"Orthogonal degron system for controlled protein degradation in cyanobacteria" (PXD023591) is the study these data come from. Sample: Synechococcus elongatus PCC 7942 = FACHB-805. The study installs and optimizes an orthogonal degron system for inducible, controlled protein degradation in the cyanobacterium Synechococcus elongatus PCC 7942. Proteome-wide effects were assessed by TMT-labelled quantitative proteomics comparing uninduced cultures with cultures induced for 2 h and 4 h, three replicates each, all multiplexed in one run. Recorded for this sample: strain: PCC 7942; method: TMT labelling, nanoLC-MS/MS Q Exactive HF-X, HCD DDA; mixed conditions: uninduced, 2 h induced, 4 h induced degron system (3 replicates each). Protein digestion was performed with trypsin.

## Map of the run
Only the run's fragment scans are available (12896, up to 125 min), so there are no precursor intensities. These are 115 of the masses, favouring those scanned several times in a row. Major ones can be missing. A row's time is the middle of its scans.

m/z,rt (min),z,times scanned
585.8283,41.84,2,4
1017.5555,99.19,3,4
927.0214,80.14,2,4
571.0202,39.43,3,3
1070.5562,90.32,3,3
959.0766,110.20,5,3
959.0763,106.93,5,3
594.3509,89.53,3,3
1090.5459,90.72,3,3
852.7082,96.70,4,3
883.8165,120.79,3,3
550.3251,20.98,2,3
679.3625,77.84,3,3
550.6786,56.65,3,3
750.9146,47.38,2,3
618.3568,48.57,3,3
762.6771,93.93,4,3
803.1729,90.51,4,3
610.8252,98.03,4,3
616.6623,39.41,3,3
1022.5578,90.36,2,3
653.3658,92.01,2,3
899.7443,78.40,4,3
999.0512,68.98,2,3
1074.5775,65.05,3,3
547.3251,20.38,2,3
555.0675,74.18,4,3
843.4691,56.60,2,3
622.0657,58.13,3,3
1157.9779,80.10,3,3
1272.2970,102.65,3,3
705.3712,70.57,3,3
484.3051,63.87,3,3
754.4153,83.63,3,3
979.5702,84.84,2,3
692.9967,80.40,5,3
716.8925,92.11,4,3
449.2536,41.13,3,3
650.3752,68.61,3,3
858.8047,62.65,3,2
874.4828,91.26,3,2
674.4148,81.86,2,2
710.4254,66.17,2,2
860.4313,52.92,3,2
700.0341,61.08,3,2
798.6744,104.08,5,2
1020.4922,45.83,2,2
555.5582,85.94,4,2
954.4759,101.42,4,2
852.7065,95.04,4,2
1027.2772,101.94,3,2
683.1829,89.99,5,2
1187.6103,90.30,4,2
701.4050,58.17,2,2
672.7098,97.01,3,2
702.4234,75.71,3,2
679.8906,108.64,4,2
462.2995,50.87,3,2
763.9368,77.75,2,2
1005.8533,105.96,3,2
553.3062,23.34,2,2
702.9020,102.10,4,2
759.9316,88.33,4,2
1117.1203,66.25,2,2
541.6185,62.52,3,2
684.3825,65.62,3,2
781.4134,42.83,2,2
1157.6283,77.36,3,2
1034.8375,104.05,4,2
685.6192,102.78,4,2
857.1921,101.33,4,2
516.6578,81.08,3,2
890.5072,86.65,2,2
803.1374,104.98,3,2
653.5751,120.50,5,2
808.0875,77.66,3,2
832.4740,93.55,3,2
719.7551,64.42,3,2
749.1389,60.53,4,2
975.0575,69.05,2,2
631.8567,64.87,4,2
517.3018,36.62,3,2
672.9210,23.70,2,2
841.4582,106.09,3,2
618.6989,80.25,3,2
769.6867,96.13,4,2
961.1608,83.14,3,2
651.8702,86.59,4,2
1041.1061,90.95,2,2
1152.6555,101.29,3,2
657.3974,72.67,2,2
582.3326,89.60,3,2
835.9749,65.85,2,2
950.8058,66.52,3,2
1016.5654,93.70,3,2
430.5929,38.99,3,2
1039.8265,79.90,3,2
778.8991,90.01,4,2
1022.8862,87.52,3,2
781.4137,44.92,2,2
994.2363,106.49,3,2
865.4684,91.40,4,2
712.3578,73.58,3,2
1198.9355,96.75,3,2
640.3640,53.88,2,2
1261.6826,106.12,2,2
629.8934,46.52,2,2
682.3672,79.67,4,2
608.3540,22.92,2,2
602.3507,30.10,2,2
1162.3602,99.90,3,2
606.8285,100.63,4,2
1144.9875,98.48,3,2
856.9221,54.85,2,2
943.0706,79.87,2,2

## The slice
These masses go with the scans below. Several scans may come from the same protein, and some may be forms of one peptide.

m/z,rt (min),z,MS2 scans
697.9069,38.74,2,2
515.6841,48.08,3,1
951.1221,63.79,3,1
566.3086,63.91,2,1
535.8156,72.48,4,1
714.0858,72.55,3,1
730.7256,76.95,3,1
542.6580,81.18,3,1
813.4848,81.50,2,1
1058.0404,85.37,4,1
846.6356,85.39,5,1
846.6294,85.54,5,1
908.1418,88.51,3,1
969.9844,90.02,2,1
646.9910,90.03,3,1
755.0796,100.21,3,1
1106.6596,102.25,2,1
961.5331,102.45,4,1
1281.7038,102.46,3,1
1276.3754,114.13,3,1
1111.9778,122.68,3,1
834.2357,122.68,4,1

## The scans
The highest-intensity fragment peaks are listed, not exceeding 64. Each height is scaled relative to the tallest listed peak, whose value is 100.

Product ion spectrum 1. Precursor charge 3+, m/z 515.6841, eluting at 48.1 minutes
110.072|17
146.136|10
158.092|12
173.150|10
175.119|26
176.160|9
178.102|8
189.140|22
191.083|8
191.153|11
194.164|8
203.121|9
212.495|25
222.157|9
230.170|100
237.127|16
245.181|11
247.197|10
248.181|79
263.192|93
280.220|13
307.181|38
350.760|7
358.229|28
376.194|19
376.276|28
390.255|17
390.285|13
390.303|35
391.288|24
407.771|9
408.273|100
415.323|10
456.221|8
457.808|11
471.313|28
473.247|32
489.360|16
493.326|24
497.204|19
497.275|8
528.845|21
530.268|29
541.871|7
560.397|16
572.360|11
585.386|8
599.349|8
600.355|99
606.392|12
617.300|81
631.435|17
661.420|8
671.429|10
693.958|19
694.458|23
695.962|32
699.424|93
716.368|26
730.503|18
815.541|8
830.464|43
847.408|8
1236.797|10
Annotation: {"y1 +K(+229.16)": 376.276, "y2 +L": 489.360, "y2++": 245.181, "y3 +A": 560.397, "y4 +A": 631.435, "y5 +V": 730.503, "b2++ +(+229.16)-K(+229.16)L": 350.760, "b3 +D": 815.541, "b3++": 408.273, "b4++ +V": 457.808, "b5++ +A": 493.326, "b6++ +A": 528.845, "b7++ +L": 585.386, "cleaved tag": 230.170}
Potential peptides:
  (+229.16)-K(+229.16)LDVAALK(+229.16) 0.99
Likely interfering peptide: (+229.16)-QLEVMVSGPGSGR, charge 3, m/z 515.95; its peaks: y1 175.119, y4 376.194, b2 471.313, y5 473.247, y6 530.268, b3 600.355, y7 617.300, b4 699.424, y8 716.368, b5 830.464, y9 847.408

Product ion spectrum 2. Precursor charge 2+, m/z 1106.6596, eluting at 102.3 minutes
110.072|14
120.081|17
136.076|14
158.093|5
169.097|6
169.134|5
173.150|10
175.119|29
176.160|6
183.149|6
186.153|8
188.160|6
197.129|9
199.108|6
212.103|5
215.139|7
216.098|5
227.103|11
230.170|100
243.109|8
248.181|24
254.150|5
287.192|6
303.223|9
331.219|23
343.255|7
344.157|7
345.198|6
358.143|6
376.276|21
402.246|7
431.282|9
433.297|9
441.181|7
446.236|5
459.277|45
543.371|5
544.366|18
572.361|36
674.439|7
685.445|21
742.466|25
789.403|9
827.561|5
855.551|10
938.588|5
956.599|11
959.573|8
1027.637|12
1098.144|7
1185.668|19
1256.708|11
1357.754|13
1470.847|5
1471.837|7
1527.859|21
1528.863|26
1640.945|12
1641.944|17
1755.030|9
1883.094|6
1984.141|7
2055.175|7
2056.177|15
Annotation: {"y1 +R": 175.119, "y4 +GGL": 402.246, "y9": 959.573, "y11 +PE": 1185.668, "y12 +A": 1256.708, "y13 +T": 1357.754, "y14 +L": 1470.847, "y15 +G": 1527.859, "y16 +L": 1640.945, "b1 +(+229.16)-T": 331.219, "b2 +Q": 459.277, "b3 +L": 572.361, "b4 +L": 685.445, "b5 +G": 742.466, "b6 +L": 855.551, "b7 +T": 956.599, "b8 +A": 1027.637, "y1-NH3": 158.093, "b7-H2O": 938.588, "a1": 303.223, "a2": 431.282, "a3": 544.366, "a6": 827.561, "precursor-NH3++": 1098.144, "int(AP)": 169.097, "int(LT-H2O)": 197.129, "int(PE-CO)": 199.108, "int(LT)": 215.139, "int(PE)": 227.103, "int(PEM)": 358.143, "cleaved tag": 230.170, "y14 isotope": 1471.837, "y15 isotope": 1528.863, "y16 isotope": 1641.944}
Potential peptides:
  (+229.16)-TQLLGLTAPEMTVLIGGLR 0.99

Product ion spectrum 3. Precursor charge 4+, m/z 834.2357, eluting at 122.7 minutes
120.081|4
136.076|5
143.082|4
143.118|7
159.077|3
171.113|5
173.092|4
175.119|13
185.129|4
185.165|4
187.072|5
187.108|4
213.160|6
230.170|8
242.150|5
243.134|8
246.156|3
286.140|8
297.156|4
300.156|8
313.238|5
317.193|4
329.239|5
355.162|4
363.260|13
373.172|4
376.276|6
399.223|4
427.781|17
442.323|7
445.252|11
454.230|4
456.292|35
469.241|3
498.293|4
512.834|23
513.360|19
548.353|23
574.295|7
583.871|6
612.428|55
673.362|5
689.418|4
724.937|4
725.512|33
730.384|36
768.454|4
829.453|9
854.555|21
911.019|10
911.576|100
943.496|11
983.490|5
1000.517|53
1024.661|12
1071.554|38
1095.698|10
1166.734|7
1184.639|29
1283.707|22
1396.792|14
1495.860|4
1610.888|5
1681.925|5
Annotation: {"y1 +R": 175.119, "y2 +A": 246.156, "y3 +A": 317.193, "y4 +Q": 445.252, "y5 +E": 574.295, "y6 +V": 673.362, "y7 +G": 730.384, "y8 +V": 829.453, "y9 +N": 943.496, "y10 +G": 1000.517, "y11 +A": 1071.554, "y12 +L": 1184.639, "y13 +V": 1283.707, "y14 +I": 1396.792, "y15 +V": 1495.860, "y16 +D": 1610.888, "y17 +A": 1681.925, "b1 +(+229.16)-V": 329.239, "b2 +L": 442.323, "b3 +A": 513.360, "b4 +V": 612.428, "b5 +L": 725.512, "b6 +E": 854.555, "b7 +G": 911.576, "b8 +I": 1024.661, "b9 +A": 1095.698, "b10 +A": 1166.734, "y10-NH3": 983.490, "int(AA)": 143.082, "int(AV-CO)": 143.118, "int(TG)": 159.077, "int(AV)": 171.113, "int(AT)": 173.092, "int(LA)": 185.129, "int(VL-CO)": 185.165, "int(EG)": 187.072, "int(SV)": 187.108, "int(VL)": 213.160, "int(GIA)": 242.150, "int(LE)": 243.134, "int(VAD)": 286.140, "int(LEG)": 300.156, "int(SVAD)": 373.172, "int(VLEG)": 399.223, "cleaved tag": 230.170}
Potential peptides:
  (+229.16)-VLAVLEGIAAATGASVADVIVLAGNVGVEQAAR 0.99

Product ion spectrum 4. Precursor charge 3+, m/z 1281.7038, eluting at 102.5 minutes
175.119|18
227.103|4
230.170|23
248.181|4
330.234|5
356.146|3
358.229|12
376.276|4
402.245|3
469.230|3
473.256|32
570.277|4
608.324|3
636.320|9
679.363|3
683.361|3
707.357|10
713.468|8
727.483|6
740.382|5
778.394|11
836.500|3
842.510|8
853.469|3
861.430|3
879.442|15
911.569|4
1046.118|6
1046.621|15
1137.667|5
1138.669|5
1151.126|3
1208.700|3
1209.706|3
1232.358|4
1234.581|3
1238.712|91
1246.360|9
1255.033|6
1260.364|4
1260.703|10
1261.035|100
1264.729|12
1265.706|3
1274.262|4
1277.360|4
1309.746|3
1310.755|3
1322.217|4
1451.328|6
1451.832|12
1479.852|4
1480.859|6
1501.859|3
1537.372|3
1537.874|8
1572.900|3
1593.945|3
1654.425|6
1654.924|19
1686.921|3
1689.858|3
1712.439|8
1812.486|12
Annotation: {"y1 +R": 175.119, "y4 +GGL": 402.245, "y7 +VLI": 727.483, "b1 +(+229.16)-Q": 358.229, "b2 +D": 473.256, "b3 +Y": 636.320, "b4 +A": 707.357, "b5 +A": 778.394, "b6 +T": 879.442, "b9 +PEE": 1234.581, "y9-CH4SO": 911.569, "y11-CH4SO": 1137.667, "y12-CH4SO": 1208.700, "y13-CH4SO": 1309.746, "y15-CH4SO": 1479.852, "b6-H2O": 861.430, "a1": 330.234, "a3": 608.324, "a4": 679.363, "precursor-CH4SO+++": 1260.364, "int(PEE)": 356.146, "int(PEEL)": 469.230, "cleaved tag": 230.170, "y11-CH4SO isotope": 1138.669, "y12-CH4SO isotope": 1209.706, "precursor-CH4SO+++ isotope": 1260.703, "y13-CH4SO isotope": 1310.755, "y15-CH4SO isotope": 1480.859}
Potential peptides:
  (+229.16)-QDYAATPEELLLDRTQLLGLTAPEM(+15.99)TVLIGGLR 0.90

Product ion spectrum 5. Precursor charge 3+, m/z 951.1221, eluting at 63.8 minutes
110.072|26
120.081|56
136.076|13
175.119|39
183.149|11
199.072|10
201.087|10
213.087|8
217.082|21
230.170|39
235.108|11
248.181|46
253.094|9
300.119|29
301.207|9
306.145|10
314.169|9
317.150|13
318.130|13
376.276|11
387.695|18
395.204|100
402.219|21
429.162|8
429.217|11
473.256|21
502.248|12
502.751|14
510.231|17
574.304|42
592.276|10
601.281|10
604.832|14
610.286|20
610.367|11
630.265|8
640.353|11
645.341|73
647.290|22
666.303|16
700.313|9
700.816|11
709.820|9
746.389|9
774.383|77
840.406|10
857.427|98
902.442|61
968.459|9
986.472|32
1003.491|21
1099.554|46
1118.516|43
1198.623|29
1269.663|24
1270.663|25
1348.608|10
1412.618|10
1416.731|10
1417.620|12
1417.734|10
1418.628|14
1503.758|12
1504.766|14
Annotation: {"y1 +R": 175.119, "y3 +GY": 395.204, "y4 +D": 510.231, "y5 +H": 647.290, "y7 +PI": 857.427, "y7++": 429.217, "y8 +E": 986.472, "y9 +L": 1099.554, "y10 +V": 1198.623, "y11 +A": 1269.663, "y12 +F": 1416.731, "y13 +S": 1503.758, "b2 +(+229.16)-GD": 402.219, "b3 +A": 473.256, "b4 +T": 574.304, "b5 +A": 645.341, "b6 +E": 774.383, "b7 +Q": 902.442, "b8 +T": 1003.491, "b9 +D": 1118.516, "b11 +TE": 1348.608, "y5-NH3": 630.265, "y7-NH3": 840.406, "y8-H2O": 968.459, "b12-H2O": 1417.620, "a6": 746.389, "int(TD-H2O)": 199.072, "int(AE)": 201.087, "int(TD)": 217.082, "int(SF)": 235.108, "int(HD)": 253.094, "int(TDT-H2O)": 300.119, "int(SFA)": 306.145, "int(TDT)": 318.130, "imm H": 110.072, "imm F": 120.081, "imm Y": 136.076, "cleaved tag": 230.170, "y11 isotope": 1270.663, "y12 isotope": 1417.734, "b12-H2O isotope": 1418.628, "y13 isotope": 1504.766}
Potential peptides:
  (+229.16)-GDATAEQTDTESFAVLEPIHDGYR 0.99

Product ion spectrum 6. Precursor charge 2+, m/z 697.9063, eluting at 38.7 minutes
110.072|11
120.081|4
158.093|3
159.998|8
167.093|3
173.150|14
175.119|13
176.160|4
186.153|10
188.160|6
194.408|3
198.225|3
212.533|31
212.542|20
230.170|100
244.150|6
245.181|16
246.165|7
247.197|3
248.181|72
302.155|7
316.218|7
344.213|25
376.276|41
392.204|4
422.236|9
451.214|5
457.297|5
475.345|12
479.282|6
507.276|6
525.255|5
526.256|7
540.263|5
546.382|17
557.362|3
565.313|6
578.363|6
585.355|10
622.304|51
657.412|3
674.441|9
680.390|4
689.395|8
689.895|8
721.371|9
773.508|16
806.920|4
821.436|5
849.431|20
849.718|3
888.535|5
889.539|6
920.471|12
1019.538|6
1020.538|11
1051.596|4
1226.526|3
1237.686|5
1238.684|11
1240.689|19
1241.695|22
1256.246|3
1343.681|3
Annotation: {"y1 +K(+229.16)": 376.276, "y2 +V": 475.345, "y3 +A": 546.382, "y4 +Q": 674.441, "y5 +V": 773.508, "y6 +D": 888.535, "y7 +Y": 1051.596, "b1 +(+229.16)-N": 344.213, "b2 +Y": 507.276, "b3 +D": 622.304, "b4 +V": 721.371, "b5 +Q": 849.431, "b6 +A": 920.471, "b7 +V": 1019.538, "y4-NH3": 657.412, "a1": 316.218, "a2": 479.282, "a5": 821.436, "precursor-NH3++": 689.395, "cleaved tag": 230.170, "precursor-NH3++ isotope": 689.895, "y6 isotope": 889.539}
Potential peptides:
  (+229.16)-NYDVQAVK(+229.16) 0.99

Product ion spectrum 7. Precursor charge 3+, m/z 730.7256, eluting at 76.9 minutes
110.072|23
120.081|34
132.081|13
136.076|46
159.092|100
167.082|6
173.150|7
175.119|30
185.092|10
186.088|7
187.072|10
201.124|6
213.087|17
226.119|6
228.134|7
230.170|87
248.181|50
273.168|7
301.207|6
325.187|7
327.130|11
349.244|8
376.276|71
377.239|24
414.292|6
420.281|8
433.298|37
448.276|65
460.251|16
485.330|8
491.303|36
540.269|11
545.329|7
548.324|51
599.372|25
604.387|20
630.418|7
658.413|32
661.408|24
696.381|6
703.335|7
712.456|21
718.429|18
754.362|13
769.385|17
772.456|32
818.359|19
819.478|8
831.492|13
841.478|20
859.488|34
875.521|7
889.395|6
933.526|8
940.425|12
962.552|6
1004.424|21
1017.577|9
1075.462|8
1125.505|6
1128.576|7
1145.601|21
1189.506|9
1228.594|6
Annotation: {"y1 +K(+229.16)": 376.276, "y2 +D": 491.303, "y3 +L": 604.387, "y4 +N": 718.429, "y5 +T": 819.478, "y6 +N": 933.526, "y8 +PD": 1145.601, "b1 +(+229.16)-F": 377.239, "b2 +A": 448.276, "b3 +P": 545.329, "b4 +L": 658.413, "b5 +N": 772.456, "b6 +S": 859.488, "y8-NH3": 1128.576, "b6-H2O": 841.478, "a1": 349.244, "a2": 420.281, "a4": 630.418, "a6": 831.492, "int(PD-CO)": 185.092, "int(PD)": 213.087, "int(LN)": 228.134, "int(PLN)": 325.187, "int(PDN)": 327.130, "imm F": 120.081, "imm W": 159.092, "cleaved tag": 230.170}
Potential peptides:
  (+229.16)-FAPLNSWPDNTNLDK(+229.16) 0.99

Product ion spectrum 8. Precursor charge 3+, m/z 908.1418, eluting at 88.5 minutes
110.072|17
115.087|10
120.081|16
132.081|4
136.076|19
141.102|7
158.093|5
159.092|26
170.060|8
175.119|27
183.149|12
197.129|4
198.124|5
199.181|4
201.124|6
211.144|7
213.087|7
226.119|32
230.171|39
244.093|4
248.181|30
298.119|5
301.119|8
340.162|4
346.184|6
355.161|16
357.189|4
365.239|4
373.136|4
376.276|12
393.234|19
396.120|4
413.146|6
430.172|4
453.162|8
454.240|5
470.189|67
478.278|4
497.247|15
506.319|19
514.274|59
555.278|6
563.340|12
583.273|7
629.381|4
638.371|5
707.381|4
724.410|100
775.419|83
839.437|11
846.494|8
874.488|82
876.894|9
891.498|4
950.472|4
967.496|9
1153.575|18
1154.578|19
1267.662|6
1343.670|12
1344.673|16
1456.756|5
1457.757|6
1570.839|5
Annotation: {"y1 +R": 175.119, "y3 +GN": 346.184, "y5 +PA": 514.274, "y7 +PI": 724.410, "y8 +D": 839.437, "y9 +Q": 967.496, "y10 +W": 1153.575, "b1 +(+229.16)-Y": 393.234, "b2 +I": 506.319, "b3 +G": 563.340, "b5 +PD": 775.419, "b6 +V": 874.488, "b10": 1343.670, "b11 +L": 1456.756, "y1-NH3": 158.093, "y5-NH3": 497.247, "y7-NH3": 707.381, "y9-NH3": 950.472, "a1": 365.239, "a6": 846.494, "int(PI-CO)": 183.149, "int(VP)": 197.129, "int(PQ-CO)": 198.124, "int(PI)": 211.144, "int(PD)": 213.087, "int(PQ)": 226.119, "int(QD)": 244.093, "int(PAGN)": 340.162, "int(PQE)": 355.161, "int(QED)": 373.136, "int(WQD)": 430.172, "int(PQED)": 470.189, "int(PQEDL)": 583.273, "imm Y": 136.076, "imm W": 159.092, "cleaved tag": 230.171, "y10 isotope": 1154.578, "b10 isotope": 1344.673, "b11 isotope": 1457.757}
Potential peptides:
  (+229.16)-YIGPDVPQEDLIWQDPIPAGNR 0.99

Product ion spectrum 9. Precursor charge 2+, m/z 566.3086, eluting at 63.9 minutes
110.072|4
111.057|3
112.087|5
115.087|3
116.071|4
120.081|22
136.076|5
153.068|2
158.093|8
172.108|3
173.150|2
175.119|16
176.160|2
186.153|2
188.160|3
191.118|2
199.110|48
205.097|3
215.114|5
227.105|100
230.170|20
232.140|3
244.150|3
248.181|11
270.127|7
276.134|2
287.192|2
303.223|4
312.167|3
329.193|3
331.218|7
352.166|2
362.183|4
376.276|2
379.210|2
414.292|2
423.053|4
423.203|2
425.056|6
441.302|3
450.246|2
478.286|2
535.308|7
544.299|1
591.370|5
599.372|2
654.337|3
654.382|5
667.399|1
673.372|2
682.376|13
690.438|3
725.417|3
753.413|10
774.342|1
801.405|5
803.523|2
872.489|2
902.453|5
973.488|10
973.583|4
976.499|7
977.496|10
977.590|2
Annotation: {"y1 +R": 175.119, "y2 +G": 232.140, "y3 +F": 379.210, "y4 +A": 450.246, "y6 +GF": 654.337, "y7 +F": 801.405, "b1 +(+229.16)-T": 331.218, "b2 +F": 478.286, "b3 +G": 535.308, "b4 +F": 682.376, "b5 +A": 753.413, "y1-NH3": 158.093, "y2-NH3": 215.114, "y3-NH3": 362.183, "a1": 303.223, "a4": 654.382, "a5": 725.417, "int(GFA)": 276.134, "int(FGF)": 352.166, "int(FGFA)": 423.203, "imm R-NH3": 112.087, "imm F": 120.081, "cleaved tag": 230.170}
Potential peptides:
  (+229.16)-TFGFAFGR 0.99
Likely interfering peptide: (+229.16)-TLFVIPGR, charge 2, m/z 566.36; its peaks: y3 329.193, b3 591.370, b4 690.438, b5 803.523

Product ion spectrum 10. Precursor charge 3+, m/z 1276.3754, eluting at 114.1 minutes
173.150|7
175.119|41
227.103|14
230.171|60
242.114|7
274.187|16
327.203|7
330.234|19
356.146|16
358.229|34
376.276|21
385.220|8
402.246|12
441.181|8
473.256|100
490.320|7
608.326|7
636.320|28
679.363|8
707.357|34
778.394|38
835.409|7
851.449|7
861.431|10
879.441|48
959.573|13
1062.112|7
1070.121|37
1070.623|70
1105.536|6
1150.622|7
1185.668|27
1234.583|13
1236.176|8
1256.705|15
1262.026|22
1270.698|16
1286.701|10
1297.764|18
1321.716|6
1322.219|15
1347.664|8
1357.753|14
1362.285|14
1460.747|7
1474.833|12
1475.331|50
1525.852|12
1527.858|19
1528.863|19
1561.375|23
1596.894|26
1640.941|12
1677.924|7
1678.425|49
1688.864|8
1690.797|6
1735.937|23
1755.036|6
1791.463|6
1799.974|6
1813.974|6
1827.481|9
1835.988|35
Against scan 4, this peptide measures about 15.99 Da lighter. The peaks in common include scan 4's b2, b3, b4, b5, b6, b9, y1 and y4.
Annotation: {"y1 +R": 175.119, "y4 +GGL": 402.246, "y9": 959.573, "y11 +PE": 1185.668, "y12 +A": 1256.705, "y13 +T": 1357.753, "y15 +GL": 1527.858, "y16 +L": 1640.941, "y20++": 1070.121, "y27++": 1474.833, "y31++": 1677.924, "b1 +(+229.16)-Q": 358.229, "b2 +D": 473.256, "b3 +Y": 636.320, "b4 +A": 707.357, "b5 +A": 778.394, "b6 +T": 879.441, "b8 +PE": 1105.536, "b9 +E": 1234.583, "b10 +L": 1347.664, "b11 +L": 1460.747, "b13 +LD": 1688.864, "b18++": 1150.622, "b22++": 1321.716, "y4-NH3": 385.220, "b6-H2O": 861.431, "a1": 330.234, "a3": 608.326, "a4": 679.363, "a6": 851.449, "precursor-NH3+++": 1270.698, "int(PE)": 227.103, "int(PEE)": 356.146, "cleaved tag": 230.171, "y20++ isotope": 1070.623, "b22++ isotope": 1322.219, "y15 isotope": 1528.863}
Potential peptides:
  (+229.16)-QDYAATPEELLLDRTQLLGLTAPEMTVLIGGLR 0.99

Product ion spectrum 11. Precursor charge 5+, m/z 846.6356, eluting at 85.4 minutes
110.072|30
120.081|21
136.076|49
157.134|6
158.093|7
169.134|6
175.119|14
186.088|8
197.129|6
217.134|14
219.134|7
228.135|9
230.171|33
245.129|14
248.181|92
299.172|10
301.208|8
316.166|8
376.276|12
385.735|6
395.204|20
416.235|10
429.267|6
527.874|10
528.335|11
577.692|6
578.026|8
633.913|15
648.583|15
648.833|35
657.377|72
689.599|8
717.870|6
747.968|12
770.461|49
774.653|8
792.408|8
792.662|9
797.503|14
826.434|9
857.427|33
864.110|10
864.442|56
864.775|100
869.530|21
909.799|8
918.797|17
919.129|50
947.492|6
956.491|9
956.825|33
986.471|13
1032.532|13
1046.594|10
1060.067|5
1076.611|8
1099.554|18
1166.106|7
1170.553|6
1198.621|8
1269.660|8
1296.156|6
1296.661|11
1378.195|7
Compared with scan 5, this peptide measures about 1377.80 Da heavier. Shared peaks include scan 5's y1, y3, y7, y8, y9, y10 and y11.
Annotation: {"y1 +R": 175.119, "y3 +GY": 395.204, "y7": 857.427, "y8 +E": 986.471, "y9 +L": 1099.554, "y10 +V": 1198.621, "y11 +A": 1269.660, "b1 +(+229.16)-A": 301.208, "b3 +AG": 429.267, "b4 +V": 528.335, "b5 +E": 657.377, "b6 +I": 770.461, "b7 +V": 869.530, "y1-NH3": 158.093, "int(AGV)": 228.135, "int(PFA)": 316.166, "imm H": 110.072, "imm F": 120.081, "imm Y": 136.076, "cleaved tag": 230.171}
Potential peptides:
  (+229.16)-AAGVEIVLPFAPGRGDATAEQTDTESFAVLEPIHDGYR 0.90

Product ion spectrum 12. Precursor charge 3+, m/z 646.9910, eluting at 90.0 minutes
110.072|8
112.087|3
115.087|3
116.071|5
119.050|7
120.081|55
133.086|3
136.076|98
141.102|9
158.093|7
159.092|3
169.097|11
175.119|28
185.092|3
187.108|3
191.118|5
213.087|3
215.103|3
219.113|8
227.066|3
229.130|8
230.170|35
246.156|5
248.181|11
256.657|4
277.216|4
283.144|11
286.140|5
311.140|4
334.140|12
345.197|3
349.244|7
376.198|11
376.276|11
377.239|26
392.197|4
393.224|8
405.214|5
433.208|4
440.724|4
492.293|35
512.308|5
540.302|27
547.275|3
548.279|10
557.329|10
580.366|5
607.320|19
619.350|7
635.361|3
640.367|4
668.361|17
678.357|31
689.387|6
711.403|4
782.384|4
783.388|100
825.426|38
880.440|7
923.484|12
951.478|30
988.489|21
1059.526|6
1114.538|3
Annotation: {"y1 +R": 175.119, "y2 +A": 246.156, "y3 +F": 393.224, "y4 +V": 492.293, "y5 +D": 607.320, "y6 +A": 678.357, "y7 +F": 825.426, "y8 +Y": 988.489, "y9 +A": 1059.526, "b1 +(+229.16)-F": 377.239, "b2 +Y": 540.302, "b3 +Q": 668.361, "b4 +D": 783.388, "b5 +P": 880.440, "b6 +A": 951.478, "b7 +Y": 1114.538, "y1-NH3": 158.093, "y2-NH3": 229.130, "y3-NH3": 376.198, "a1": 349.244, "a2": 512.308, "a3": 640.367, "a6": 923.484, "int(PA-CO)": 141.102, "int(PA)": 169.097, "int(DP-CO)": 185.092, "int(DV-CO)": 187.108, "int(FA-CO)": 191.118, "int(DP)": 213.087, "int(DV)": 215.103, "int(FA)": 219.113, "int(YF-CO)": 283.144, "int(ADV)": 286.140, "int(YF)": 311.140, "int(FAD)": 334.140, "int(FADV)": 433.208, "imm R-NH3": 112.087, "imm F": 120.081, "imm Y": 136.076, "cleaved tag": 230.170}
Potential peptides:
  (+229.16)-FYQDPAYFADVFAR 0.99

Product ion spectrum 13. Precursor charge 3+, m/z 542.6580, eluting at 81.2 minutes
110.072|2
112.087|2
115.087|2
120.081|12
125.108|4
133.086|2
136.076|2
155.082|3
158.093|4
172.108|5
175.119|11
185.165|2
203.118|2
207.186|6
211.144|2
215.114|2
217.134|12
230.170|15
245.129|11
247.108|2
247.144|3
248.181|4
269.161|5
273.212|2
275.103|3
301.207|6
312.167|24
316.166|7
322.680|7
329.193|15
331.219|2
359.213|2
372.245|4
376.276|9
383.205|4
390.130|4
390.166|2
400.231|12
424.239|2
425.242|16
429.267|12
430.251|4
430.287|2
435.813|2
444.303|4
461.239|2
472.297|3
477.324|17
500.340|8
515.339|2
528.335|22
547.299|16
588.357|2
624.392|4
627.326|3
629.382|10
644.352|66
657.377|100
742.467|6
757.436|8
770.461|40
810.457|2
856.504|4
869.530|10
Relative to scan 11, this peptide measures about 2603.19 Da lighter. Recurring here: that scan's b1, b3, b4, b5, b6, b7 and y1.
Annotation: {"y1 +R": 175.119, "y3 +PG": 329.193, "y4 +A": 400.231, "y5 +F": 547.299, "y6 +P": 644.352, "y6++": 322.680, "y7 +L": 757.436, "y8 +V": 856.504, "b1 +(+229.16)-A": 301.207, "b2 +A": 372.245, "b3 +G": 429.267, "b4 +V": 528.335, "b5 +E": 657.377, "b6 +I": 770.461, "b7 +V": 869.530, "y1-NH3": 158.093, "y2-NH3": 215.114, "y3-NH3": 312.167, "y4-NH3": 383.205, "y6-NH3": 627.326, "a1": 273.212, "a4": 500.340, "a5": 629.382, "a6": 742.467, "int(PG)": 155.082, "int(LP)": 211.144, "int(PF-CO)": 217.134, "int(PF)": 245.129, "int(PFA)": 316.166, "imm R-NH3": 112.087, "imm F": 120.081, "cleaved tag": 230.170}
Potential peptides:
  (+229.16)-AAGVEIVLPFAPGR 0.99

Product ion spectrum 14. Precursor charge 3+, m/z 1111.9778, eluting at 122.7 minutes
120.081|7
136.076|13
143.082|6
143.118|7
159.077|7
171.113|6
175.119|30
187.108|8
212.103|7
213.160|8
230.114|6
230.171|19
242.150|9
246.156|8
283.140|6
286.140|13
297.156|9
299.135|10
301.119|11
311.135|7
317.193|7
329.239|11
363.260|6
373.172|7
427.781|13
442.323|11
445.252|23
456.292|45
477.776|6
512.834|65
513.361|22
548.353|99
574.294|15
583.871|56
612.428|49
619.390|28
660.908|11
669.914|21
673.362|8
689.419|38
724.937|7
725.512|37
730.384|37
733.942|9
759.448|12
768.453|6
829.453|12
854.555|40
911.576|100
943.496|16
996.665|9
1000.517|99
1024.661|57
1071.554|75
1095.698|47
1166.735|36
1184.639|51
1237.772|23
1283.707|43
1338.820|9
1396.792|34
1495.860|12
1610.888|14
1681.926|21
Same neutral mass as scan 3, at another charge and at about the same time. Recurring here: scan 3's y10, y11, y12, y13, y14, y15, y16 and y17.
Annotation: {"y1 +R": 175.119, "y2 +A": 246.156, "y3 +A": 317.193, "y4 +Q": 445.252, "y5 +E": 574.294, "y6 +V": 673.362, "y7 +G": 730.384, "y8 +V": 829.453, "y9 +N": 943.496, "y10 +G": 1000.517, "y11 +A": 1071.554, "y12 +L": 1184.639, "y13 +V": 1283.707, "y14 +I": 1396.792, "y15 +V": 1495.860, "y16 +D": 1610.888, "y17 +A": 1681.926, "b1 +(+229.16)-V": 329.239, "b2 +L": 442.323, "b3 +A": 513.361, "b4 +V": 612.428, "b5 +L": 725.512, "b6 +E": 854.555, "b7 +G": 911.576, "b8 +I": 1024.661, "b9 +A": 1095.698, "b10 +A": 1166.735, "b11 +A": 1237.772, "b12 +T": 1338.820, "a8": 996.665, "int(AA)": 143.082, "int(AV-CO)": 143.118, "int(TG)": 159.077, "int(AV)": 171.113, "int(SV)": 187.108, "int(ATG-H2O)": 212.103, "int(VL)": 213.160, "int(ATG)": 230.114, "int(GIA)": 242.150, "int(VAD)": 286.140, "int(SVAD)": 373.172, "cleaved tag": 230.171}
Potential peptides:
  (+229.16)-VLAVLEGIAAATGASVADVIVLAGNVGVEQAAR 0.99

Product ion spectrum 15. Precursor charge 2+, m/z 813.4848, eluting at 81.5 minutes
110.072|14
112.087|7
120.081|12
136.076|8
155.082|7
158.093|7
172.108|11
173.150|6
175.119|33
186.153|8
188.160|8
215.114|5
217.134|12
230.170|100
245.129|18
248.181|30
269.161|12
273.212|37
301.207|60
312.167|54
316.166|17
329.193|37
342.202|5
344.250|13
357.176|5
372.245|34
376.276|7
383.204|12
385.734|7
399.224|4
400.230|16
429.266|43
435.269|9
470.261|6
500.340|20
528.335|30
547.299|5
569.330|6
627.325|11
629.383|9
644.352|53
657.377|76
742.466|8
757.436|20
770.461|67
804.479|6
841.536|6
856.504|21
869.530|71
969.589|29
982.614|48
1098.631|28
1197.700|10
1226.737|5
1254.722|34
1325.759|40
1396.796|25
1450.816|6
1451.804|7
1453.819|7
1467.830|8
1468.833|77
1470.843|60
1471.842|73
Same neutral mass as scan 13, at another charge and at about the same time. Recurring here: that scan's b7, y1, y3, y4, y5, y6, y7 and y8.
Annotation: {"y1 +R": 175.119, "y3 +PG": 329.193, "y4 +A": 400.230, "y5 +F": 547.299, "y6 +P": 644.352, "y7 +L": 757.436, "y8 +V": 856.504, "y9 +I": 969.589, "y10 +E": 1098.631, "y11 +V": 1197.700, "y12 +G": 1254.722, "y13 +A": 1325.759, "b1 +(+229.16)-A": 301.207, "b2 +A": 372.245, "b3 +G": 429.266, "b4 +V": 528.335, "b5 +E": 657.377, "b6 +I": 770.461, "b7 +V": 869.530, "b8 +L": 982.614, "b10 +PF": 1226.737, "y1-NH3": 158.093, "y2-NH3": 215.114, "y3-NH3": 312.167, "y4-NH3": 383.204, "y6-NH3": 627.325, "a1": 273.212, "a2": 344.250, "a4": 500.340, "a5": 629.383, "a6": 742.466, "a7": 841.536, "precursor-H2O++": 804.479, "int(PG)": 155.082, "int(PF-CO)": 217.134, "int(PF)": 245.129, "int(PFA)": 316.166, "int(VEI)": 342.202, "int(AGVE)": 357.176, "int(GVEI)": 399.224, "imm R-NH3": 112.087, "imm F": 120.081, "cleaved tag": 230.170}
Potential peptides:
  (+229.16)-AAGVEIVLPFAPGR 0.99

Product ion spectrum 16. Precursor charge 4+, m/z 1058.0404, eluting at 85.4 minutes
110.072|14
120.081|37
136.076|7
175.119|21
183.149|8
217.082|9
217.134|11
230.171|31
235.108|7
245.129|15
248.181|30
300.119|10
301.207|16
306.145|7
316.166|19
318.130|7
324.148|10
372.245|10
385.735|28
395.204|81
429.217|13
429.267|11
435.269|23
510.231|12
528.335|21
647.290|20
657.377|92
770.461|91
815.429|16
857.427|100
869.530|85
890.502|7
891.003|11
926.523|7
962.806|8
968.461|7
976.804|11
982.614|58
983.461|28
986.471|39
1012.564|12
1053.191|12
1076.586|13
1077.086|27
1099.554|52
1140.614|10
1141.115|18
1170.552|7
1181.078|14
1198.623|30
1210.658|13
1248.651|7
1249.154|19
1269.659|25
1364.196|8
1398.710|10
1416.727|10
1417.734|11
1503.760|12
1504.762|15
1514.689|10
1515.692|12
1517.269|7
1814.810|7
The same neutral mass as scan 11, at another charge and at about the same time. Recurring here: scan 11's b7, y1, y3, y7, y8, y9, y10 and y11.
Annotation: {"y1 +R": 175.119, "y3 +GY": 395.204, "y4 +D": 510.231, "y5 +H": 647.290, "y5++": 324.148, "y7 +PI": 857.427, "y7++": 429.217, "y8 +E": 986.471, "y9 +L": 1099.554, "y10 +V": 1198.623, "y11 +A": 1269.659, "y12 +F": 1416.727, "y13 +S": 1503.760, "b1 +(+229.16)-A": 301.207, "b2 +A": 372.245, "b3 +G": 429.267, "b4 +V": 528.335, "b5 +E": 657.377, "b6 +I": 770.461, "b7 +V": 869.530, "b8 +L": 982.614, "b16++": 890.502, "b20++": 1076.586, "b21++ +Q": 1140.614, "b23++ +TD": 1248.651, "y8-H2O": 968.461, "y12-H2O": 1398.710, "int(TD)": 217.082, "int(PF-CO)": 217.134, "int(SF)": 235.108, "int(PF)": 245.129, "int(TDT-H2O)": 300.119, "int(SFA)": 306.145, "int(PFA)": 316.166, "int(TDT)": 318.130, "imm H": 110.072, "imm F": 120.081, "imm Y": 136.076, "cleaved tag": 230.171, "b16++ isotope": 891.003, "b20++ isotope": 1077.086, "b21++ isotope": 1141.115, "b23++ isotope": 1249.154, "y12 isotope": 1417.734, "y13 isotope": 1504.762}
Potential peptides:
  (+229.16)-AAGVEIVLPFAPGRGDATAEQTDTESFAVLEPIHDGYR 0.99

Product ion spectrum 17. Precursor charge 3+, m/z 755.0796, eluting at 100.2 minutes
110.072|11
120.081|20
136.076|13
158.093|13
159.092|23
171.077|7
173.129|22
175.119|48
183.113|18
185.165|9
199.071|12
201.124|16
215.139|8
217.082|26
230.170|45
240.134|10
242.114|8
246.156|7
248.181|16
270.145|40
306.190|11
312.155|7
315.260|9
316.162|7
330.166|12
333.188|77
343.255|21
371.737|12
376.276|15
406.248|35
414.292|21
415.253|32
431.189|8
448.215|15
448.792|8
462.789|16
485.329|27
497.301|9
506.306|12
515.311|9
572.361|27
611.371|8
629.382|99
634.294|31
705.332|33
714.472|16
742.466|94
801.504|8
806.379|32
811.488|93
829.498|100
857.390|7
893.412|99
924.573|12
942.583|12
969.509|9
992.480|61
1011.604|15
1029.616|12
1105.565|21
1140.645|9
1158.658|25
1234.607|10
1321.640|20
Annotation: {"y1 +R": 175.119, "y2 +A": 246.156, "y3 +S": 333.188, "y4 +D": 448.215, "y5 +W": 634.294, "y6 +A": 705.332, "y7 +T": 806.379, "y8 +S": 893.412, "y9 +V": 992.480, "y10 +L": 1105.565, "y11 +E": 1234.607, "y12 +S": 1321.640, "b1 +(+229.16)-I": 343.255, "b2 +A": 414.292, "b3 +A": 485.329, "b4 +S": 572.361, "b5 +G": 629.382, "b6 +L": 742.466, "b7 +S": 829.498, "b8 +I": 942.583, "b9 +S": 1029.616, "b10 +E": 1158.658, "y1-NH3": 158.093, "y3-NH3": 316.162, "y4-NH3": 431.189, "b5-H2O": 611.371, "b7-H2O": 811.488, "b8-H2O": 924.573, "b9-H2O": 1011.604, "b10-H2O": 1140.645, "a1": 315.260, "a6": 714.472, "a7": 801.504, "int(LS-CO)": 173.129, "int(LS-H2O)": 183.113, "int(SE-H2O)": 199.071, "int(LS)": 201.124, "int(SE)": 217.082, "int(ISE-H2O)": 312.155, "int(ISE)": 330.166, "imm W": 159.092, "cleaved tag": 230.170}
Potential peptides:
  (+229.16)-IAASGLSISELVSTAWDSAR 0.99

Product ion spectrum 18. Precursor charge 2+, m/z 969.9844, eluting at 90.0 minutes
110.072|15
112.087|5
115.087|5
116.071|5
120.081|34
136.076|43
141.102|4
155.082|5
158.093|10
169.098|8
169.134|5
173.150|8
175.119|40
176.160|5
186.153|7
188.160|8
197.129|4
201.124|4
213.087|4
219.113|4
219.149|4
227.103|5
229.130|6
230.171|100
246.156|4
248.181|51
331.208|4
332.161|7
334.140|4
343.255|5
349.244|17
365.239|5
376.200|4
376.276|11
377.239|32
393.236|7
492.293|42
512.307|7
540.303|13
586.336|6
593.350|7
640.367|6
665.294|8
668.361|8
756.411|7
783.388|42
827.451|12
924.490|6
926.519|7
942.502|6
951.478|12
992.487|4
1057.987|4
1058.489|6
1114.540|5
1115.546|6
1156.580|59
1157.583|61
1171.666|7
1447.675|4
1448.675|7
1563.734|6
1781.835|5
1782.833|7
Same neutral mass as scan 12, at another charge and at about the same time. The peaks in common include scan 12's b2, b3, b4, b6, b7, y1, y2 and y4.
Annotation: {"y1 +R": 175.119, "y2 +A": 246.156, "y4 +VF": 492.293, "y10": 1156.580, "b1 +(+229.16)-F": 377.239, "b2 +Y": 540.303, "b3 +Q": 668.361, "b4 +D": 783.388, "b6 +PA": 951.478, "b7 +Y": 1114.540, "b10 +FAD": 1447.675, "y1-NH3": 158.093, "y2-NH3": 229.130, "y3-NH3": 376.200, "a1": 349.244, "a2": 512.307, "a3": 640.367, "int(PA-CO)": 141.102, "int(PA)": 169.098, "int(DP)": 213.087, "int(FA)": 219.113, "int(PAY)": 332.161, "int(FAD)": 334.140, "int(PAYFAD)": 665.294, "imm R-NH3": 112.087, "imm F": 120.081, "imm Y": 136.076, "cleaved tag": 230.171, "b7 isotope": 1115.546, "y10 isotope": 1157.583}
Potential peptides:
  (+229.16)-FYQDPAYFADVFAR 0.99

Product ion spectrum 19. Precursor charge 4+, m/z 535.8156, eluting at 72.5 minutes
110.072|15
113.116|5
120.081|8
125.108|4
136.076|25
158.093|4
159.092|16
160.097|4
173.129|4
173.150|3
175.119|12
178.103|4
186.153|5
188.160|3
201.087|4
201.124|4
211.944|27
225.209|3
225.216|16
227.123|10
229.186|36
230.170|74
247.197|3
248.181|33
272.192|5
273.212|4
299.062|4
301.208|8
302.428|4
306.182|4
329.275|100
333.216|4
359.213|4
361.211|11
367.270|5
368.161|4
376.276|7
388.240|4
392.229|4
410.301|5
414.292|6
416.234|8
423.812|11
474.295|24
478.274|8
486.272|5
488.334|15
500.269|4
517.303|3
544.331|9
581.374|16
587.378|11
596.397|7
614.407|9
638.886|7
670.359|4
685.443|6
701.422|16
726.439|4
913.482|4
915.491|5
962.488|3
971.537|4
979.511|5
Annotation: {"y1 +K(+229.16)": 376.276, "y2++ +K(+229.16)": 367.270, "y3++ +L": 423.812, "y4++ +E": 488.334, "y5++ +W": 581.374, "y6++ +D": 638.886, "b1 +(+229.16)-M": 361.211, "b2 +L": 474.295, "b3 +L": 587.378, "b4 +N": 701.422, "b6 +YD": 979.511, "b6-NH3": 962.488, "a1": 333.216, "imm Y": 136.076, "imm W": 159.092, "cleaved tag": 230.170}
Potential peptides:
  (+229.16)-MLLNYDWELK(+229.16)K(+229.16) 0.99

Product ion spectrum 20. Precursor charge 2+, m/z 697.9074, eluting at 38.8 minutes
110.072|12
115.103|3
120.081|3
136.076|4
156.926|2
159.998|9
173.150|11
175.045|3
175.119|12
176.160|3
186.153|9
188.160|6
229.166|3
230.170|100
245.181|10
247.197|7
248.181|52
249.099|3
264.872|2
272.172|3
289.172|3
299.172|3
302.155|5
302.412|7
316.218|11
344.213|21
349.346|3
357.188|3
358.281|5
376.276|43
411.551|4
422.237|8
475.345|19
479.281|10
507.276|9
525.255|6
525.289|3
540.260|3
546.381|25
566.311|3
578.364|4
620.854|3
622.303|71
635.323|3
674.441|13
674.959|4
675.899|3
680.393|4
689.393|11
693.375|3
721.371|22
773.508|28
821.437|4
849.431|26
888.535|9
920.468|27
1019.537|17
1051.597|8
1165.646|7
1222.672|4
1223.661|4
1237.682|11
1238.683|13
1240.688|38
The same precursor as scan 6 and at about the same time. Shared peaks include scan 6's b7, y1, y2, y3, y4, y5, y6 and y7.
Annotation: {"y1 +K(+229.16)": 376.276, "y2 +V": 475.345, "y3 +A": 546.381, "y4 +Q": 674.441, "y5 +V": 773.508, "y6 +D": 888.535, "y7 +Y": 1051.597, "b1 +(+229.16)-N": 344.213, "b2 +Y": 507.276, "b3 +D": 622.303, "b4 +V": 721.371, "b5 +Q": 849.431, "b6 +A": 920.468, "b7 +V": 1019.537, "a1": 316.218, "a2": 479.281, "a4": 693.375, "a5": 821.437, "precursor-NH3++": 689.393, "int(VQA)": 299.172, "imm Y": 136.076, "cleaved tag": 230.170}
Potential peptides:
  (+229.16)-NYDVQAVK(+229.16) 0.99

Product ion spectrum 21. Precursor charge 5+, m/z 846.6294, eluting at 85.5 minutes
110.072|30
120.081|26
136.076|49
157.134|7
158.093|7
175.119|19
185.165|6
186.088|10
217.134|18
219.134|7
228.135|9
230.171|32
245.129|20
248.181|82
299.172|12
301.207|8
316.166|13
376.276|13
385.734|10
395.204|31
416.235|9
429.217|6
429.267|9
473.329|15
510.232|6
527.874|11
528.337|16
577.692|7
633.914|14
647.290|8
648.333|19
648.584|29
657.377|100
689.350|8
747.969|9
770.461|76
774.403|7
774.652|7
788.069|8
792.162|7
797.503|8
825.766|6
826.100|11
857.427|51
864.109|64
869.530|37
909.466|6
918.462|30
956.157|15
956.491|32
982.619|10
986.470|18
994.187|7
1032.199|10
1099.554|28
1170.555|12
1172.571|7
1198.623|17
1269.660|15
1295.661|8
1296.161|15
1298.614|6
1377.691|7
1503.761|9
The same neutral mass as scan 16, at another charge and at about the same time. Recurring here: scan 16's y5, y7, y7++, y8, y9, y10, y11 and y13.
Annotation: {"y1 +R": 175.119, "y3 +GY": 395.204, "y4 +D": 510.232, "y5 +H": 647.290, "y7 +PI": 857.427, "y7++": 429.217, "y8 +E": 986.470, "y9 +L": 1099.554, "y10 +V": 1198.623, "y11 +A": 1269.660, "y13 +SF": 1503.761, "b1 +(+229.16)-A": 301.207, "b3 +AG": 429.267, "b4 +V": 528.337, "b5 +E": 657.377, "b6 +I": 770.461, "b7 +V": 869.530, "b8 +L": 982.619, "y1-NH3": 158.093, "int(PF-CO)": 217.134, "int(AGV)": 228.135, "int(PF)": 245.129, "int(PFA)": 316.166, "imm H": 110.072, "imm F": 120.081, "imm Y": 136.076, "cleaved tag": 230.171}
Potential peptides:
  (+229.16)-AAGVEIVLPFAPGRGDATAEQTDTESFAVLEPIHDGYR 0.90

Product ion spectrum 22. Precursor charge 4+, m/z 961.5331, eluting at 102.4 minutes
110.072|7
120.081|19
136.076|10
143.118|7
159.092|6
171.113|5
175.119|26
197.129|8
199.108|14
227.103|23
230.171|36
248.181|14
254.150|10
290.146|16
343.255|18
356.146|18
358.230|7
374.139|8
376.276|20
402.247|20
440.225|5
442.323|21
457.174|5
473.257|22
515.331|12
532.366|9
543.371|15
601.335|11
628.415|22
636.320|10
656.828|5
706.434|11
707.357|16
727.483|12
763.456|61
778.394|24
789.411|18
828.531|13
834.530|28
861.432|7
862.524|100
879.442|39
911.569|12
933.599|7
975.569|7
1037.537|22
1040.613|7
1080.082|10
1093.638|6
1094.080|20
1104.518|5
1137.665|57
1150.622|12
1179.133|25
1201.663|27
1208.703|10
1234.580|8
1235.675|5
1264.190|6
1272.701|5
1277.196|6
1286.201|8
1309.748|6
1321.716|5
Same neutral mass as scan 4, in a different charge state and at about the same time. Shared peaks include scan 4's b3, b4, b5, b6, b9, y1, y4 and y7.
Annotation: {"y1 +R": 175.119, "y4 +GGL": 402.247, "y5 +I": 515.331, "y6 +L": 628.415, "y7 +V": 727.483, "y8 +T": 828.531, "y9 +M(+15.99)": 975.569, "y11 +PE": 1201.663, "y11++": 601.335, "y12 +A": 1272.701, "b1 +(+229.16)-Q": 358.230, "b2 +D": 473.257, "b3 +Y": 636.320, "b4 +A": 707.357, "b5 +A": 778.394, "b6 +T": 879.442, "b9 +PEE": 1234.580, "b16++": 1037.537, "b17++ +L": 1094.080, "b18++ +L": 1150.622, "b19++ +G": 1179.133, "b20++ +L": 1235.675, "b21++ +T": 1286.201, "b22++ +A": 1321.716, "y9-CH4SO": 911.569, "y10-CH4SO": 1040.613, "y11-CH4SO": 1137.665, "y12-CH4SO": 1208.703, "y13-CH4SO": 1309.748, "b6-H2O": 861.432, "b21-H2O++": 1277.196, "int(PEE)": 356.146, "int(PEM(+15.99))": 374.139, "imm Y": 136.076, "cleaved tag": 230.171}
Potential peptides:
  (+229.16)-QDYAATPEELLLDRTQLLGLTAPEM(+15.99)TVLIGGLR 0.90

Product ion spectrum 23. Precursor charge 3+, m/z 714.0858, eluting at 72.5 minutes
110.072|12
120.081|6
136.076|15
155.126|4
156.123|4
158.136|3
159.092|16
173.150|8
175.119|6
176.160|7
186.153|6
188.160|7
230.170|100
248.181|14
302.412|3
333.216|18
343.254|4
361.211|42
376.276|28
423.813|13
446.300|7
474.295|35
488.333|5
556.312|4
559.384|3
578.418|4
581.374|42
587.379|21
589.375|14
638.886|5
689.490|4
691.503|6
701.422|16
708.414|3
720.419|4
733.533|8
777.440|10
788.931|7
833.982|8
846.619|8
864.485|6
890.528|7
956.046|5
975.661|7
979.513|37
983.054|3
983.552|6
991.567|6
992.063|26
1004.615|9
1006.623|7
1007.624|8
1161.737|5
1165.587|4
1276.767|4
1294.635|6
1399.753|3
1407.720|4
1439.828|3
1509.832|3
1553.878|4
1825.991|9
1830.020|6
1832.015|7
The same neutral mass as scan 19, in a different charge state and at about the same time. Recurring here: that scan's b3, b4, b6, y1, y3++, y4++, y5++ and y6++.
Annotation: {"y1 +K(+229.16)": 376.276, "y2 +K(+229.16)": 733.533, "y3 +L": 846.619, "y3++": 423.813, "y4 +E": 975.661, "y4++": 488.333, "y5 +W": 1161.737, "y5++": 581.374, "y6 +D": 1276.767, "y6++": 638.886, "y7 +Y": 1439.828, "y7++": 720.419, "y8 +N": 1553.878, "y8++": 777.440, "y9++ +L": 833.982, "y10++ +L": 890.528, "b1 +(+229.16)-M": 361.211, "b2 +L": 474.295, "b3 +L": 587.379, "b4 +N": 701.422, "b5 +Y": 864.485, "b6 +D": 979.513, "b7 +W": 1165.587, "b8 +E": 1294.635, "b9 +L": 1407.720, "a1": 333.216, "a2": 446.300, "a3": 559.384, "precursor-NH3+++": 708.414, "imm Y": 136.076, "imm W": 159.092, "cleaved tag": 230.170}
Potential peptides:
  (+229.16)-MLLNYDWELK(+229.16)K(+229.16) 0.99

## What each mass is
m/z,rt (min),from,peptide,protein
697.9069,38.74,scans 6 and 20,(+229.16)-NYDVQAVK(+229.16),katG
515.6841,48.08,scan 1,(+229.16)-K(+229.16)LDVAALK(+229.16),katG
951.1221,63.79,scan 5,(+229.16)-GDATAEQTDTESFAVLEPIHDGYR,katG
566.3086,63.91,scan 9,(+229.16)-TFGFAFGR,katG
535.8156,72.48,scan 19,(+229.16)-MLLNYDWELK(+229.16)K(+229.16),katG
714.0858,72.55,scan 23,(+229.16)-MLLNYDWELK(+229.16)K(+229.16),katG
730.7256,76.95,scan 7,(+229.16)-FAPLNSWPDNTNLDK(+229.16),katG
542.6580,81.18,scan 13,(+229.16)-AAGVEIVLPFAPGR,katG
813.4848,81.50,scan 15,(+229.16)-AAGVEIVLPFAPGR,katG
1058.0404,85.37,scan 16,(+229.16)-AAGVEIVLPFAPGRGDATAEQTDTESFAVLEPIHDGYR,katG
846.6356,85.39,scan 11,(+229.16)-AAGVEIVLPFAPGRGDATAEQTDTESFAVLEPIHDGYR,katG
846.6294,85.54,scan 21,(+229.16)-AAGVEIVLPFAPGRGDATAEQTDTESFAVLEPIHDGYR,katG
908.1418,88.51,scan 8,(+229.16)-YIGPDVPQEDLIWQDPIPAGNR,katG
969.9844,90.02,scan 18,(+229.16)-FYQDPAYFADVFAR,katG
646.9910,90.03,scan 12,(+229.16)-FYQDPAYFADVFAR,katG
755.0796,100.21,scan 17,(+229.16)-IAASGLSISELVSTAWDSAR,katG
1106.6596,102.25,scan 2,(+229.16)-TQLLGLTAPEMTVLIGGLR,katG
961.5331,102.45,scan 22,(+229.16)-QDYAATPEELLLDRTQLLGLTAPEM(+15.99)TVLIGGLR,katG
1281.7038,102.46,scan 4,(+229.16)-QDYAATPEELLLDRTQLLGLTAPEM(+15.99)TVLIGGLR,katG
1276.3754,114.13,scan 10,(+229.16)-QDYAATPEELLLDRTQLLGLTAPEMTVLIGGLR,katG
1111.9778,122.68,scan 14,(+229.16)-VLAVLEGIAAATGASVADVIVLAGNVGVEQAAR,katG
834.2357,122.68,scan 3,(+229.16)-VLAVLEGIAAATGASVADVIVLAGNVGVEQAAR,katG

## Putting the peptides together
- Scans 1, 2, 3, 4, 5, 6, 7, 8, 9, 10, 11, 12, 13, 14, 15, 16, 17, 18, 19, 20, 21, 22 and 23: 14 peptides of Catalase-peroxidase (katG, Q31MN3). These scans cover residues 57-64, 116-130, 167-174, 328-338, 391-404, 420-449, 452-471, 506-576 and 581-613 of its 720 residues.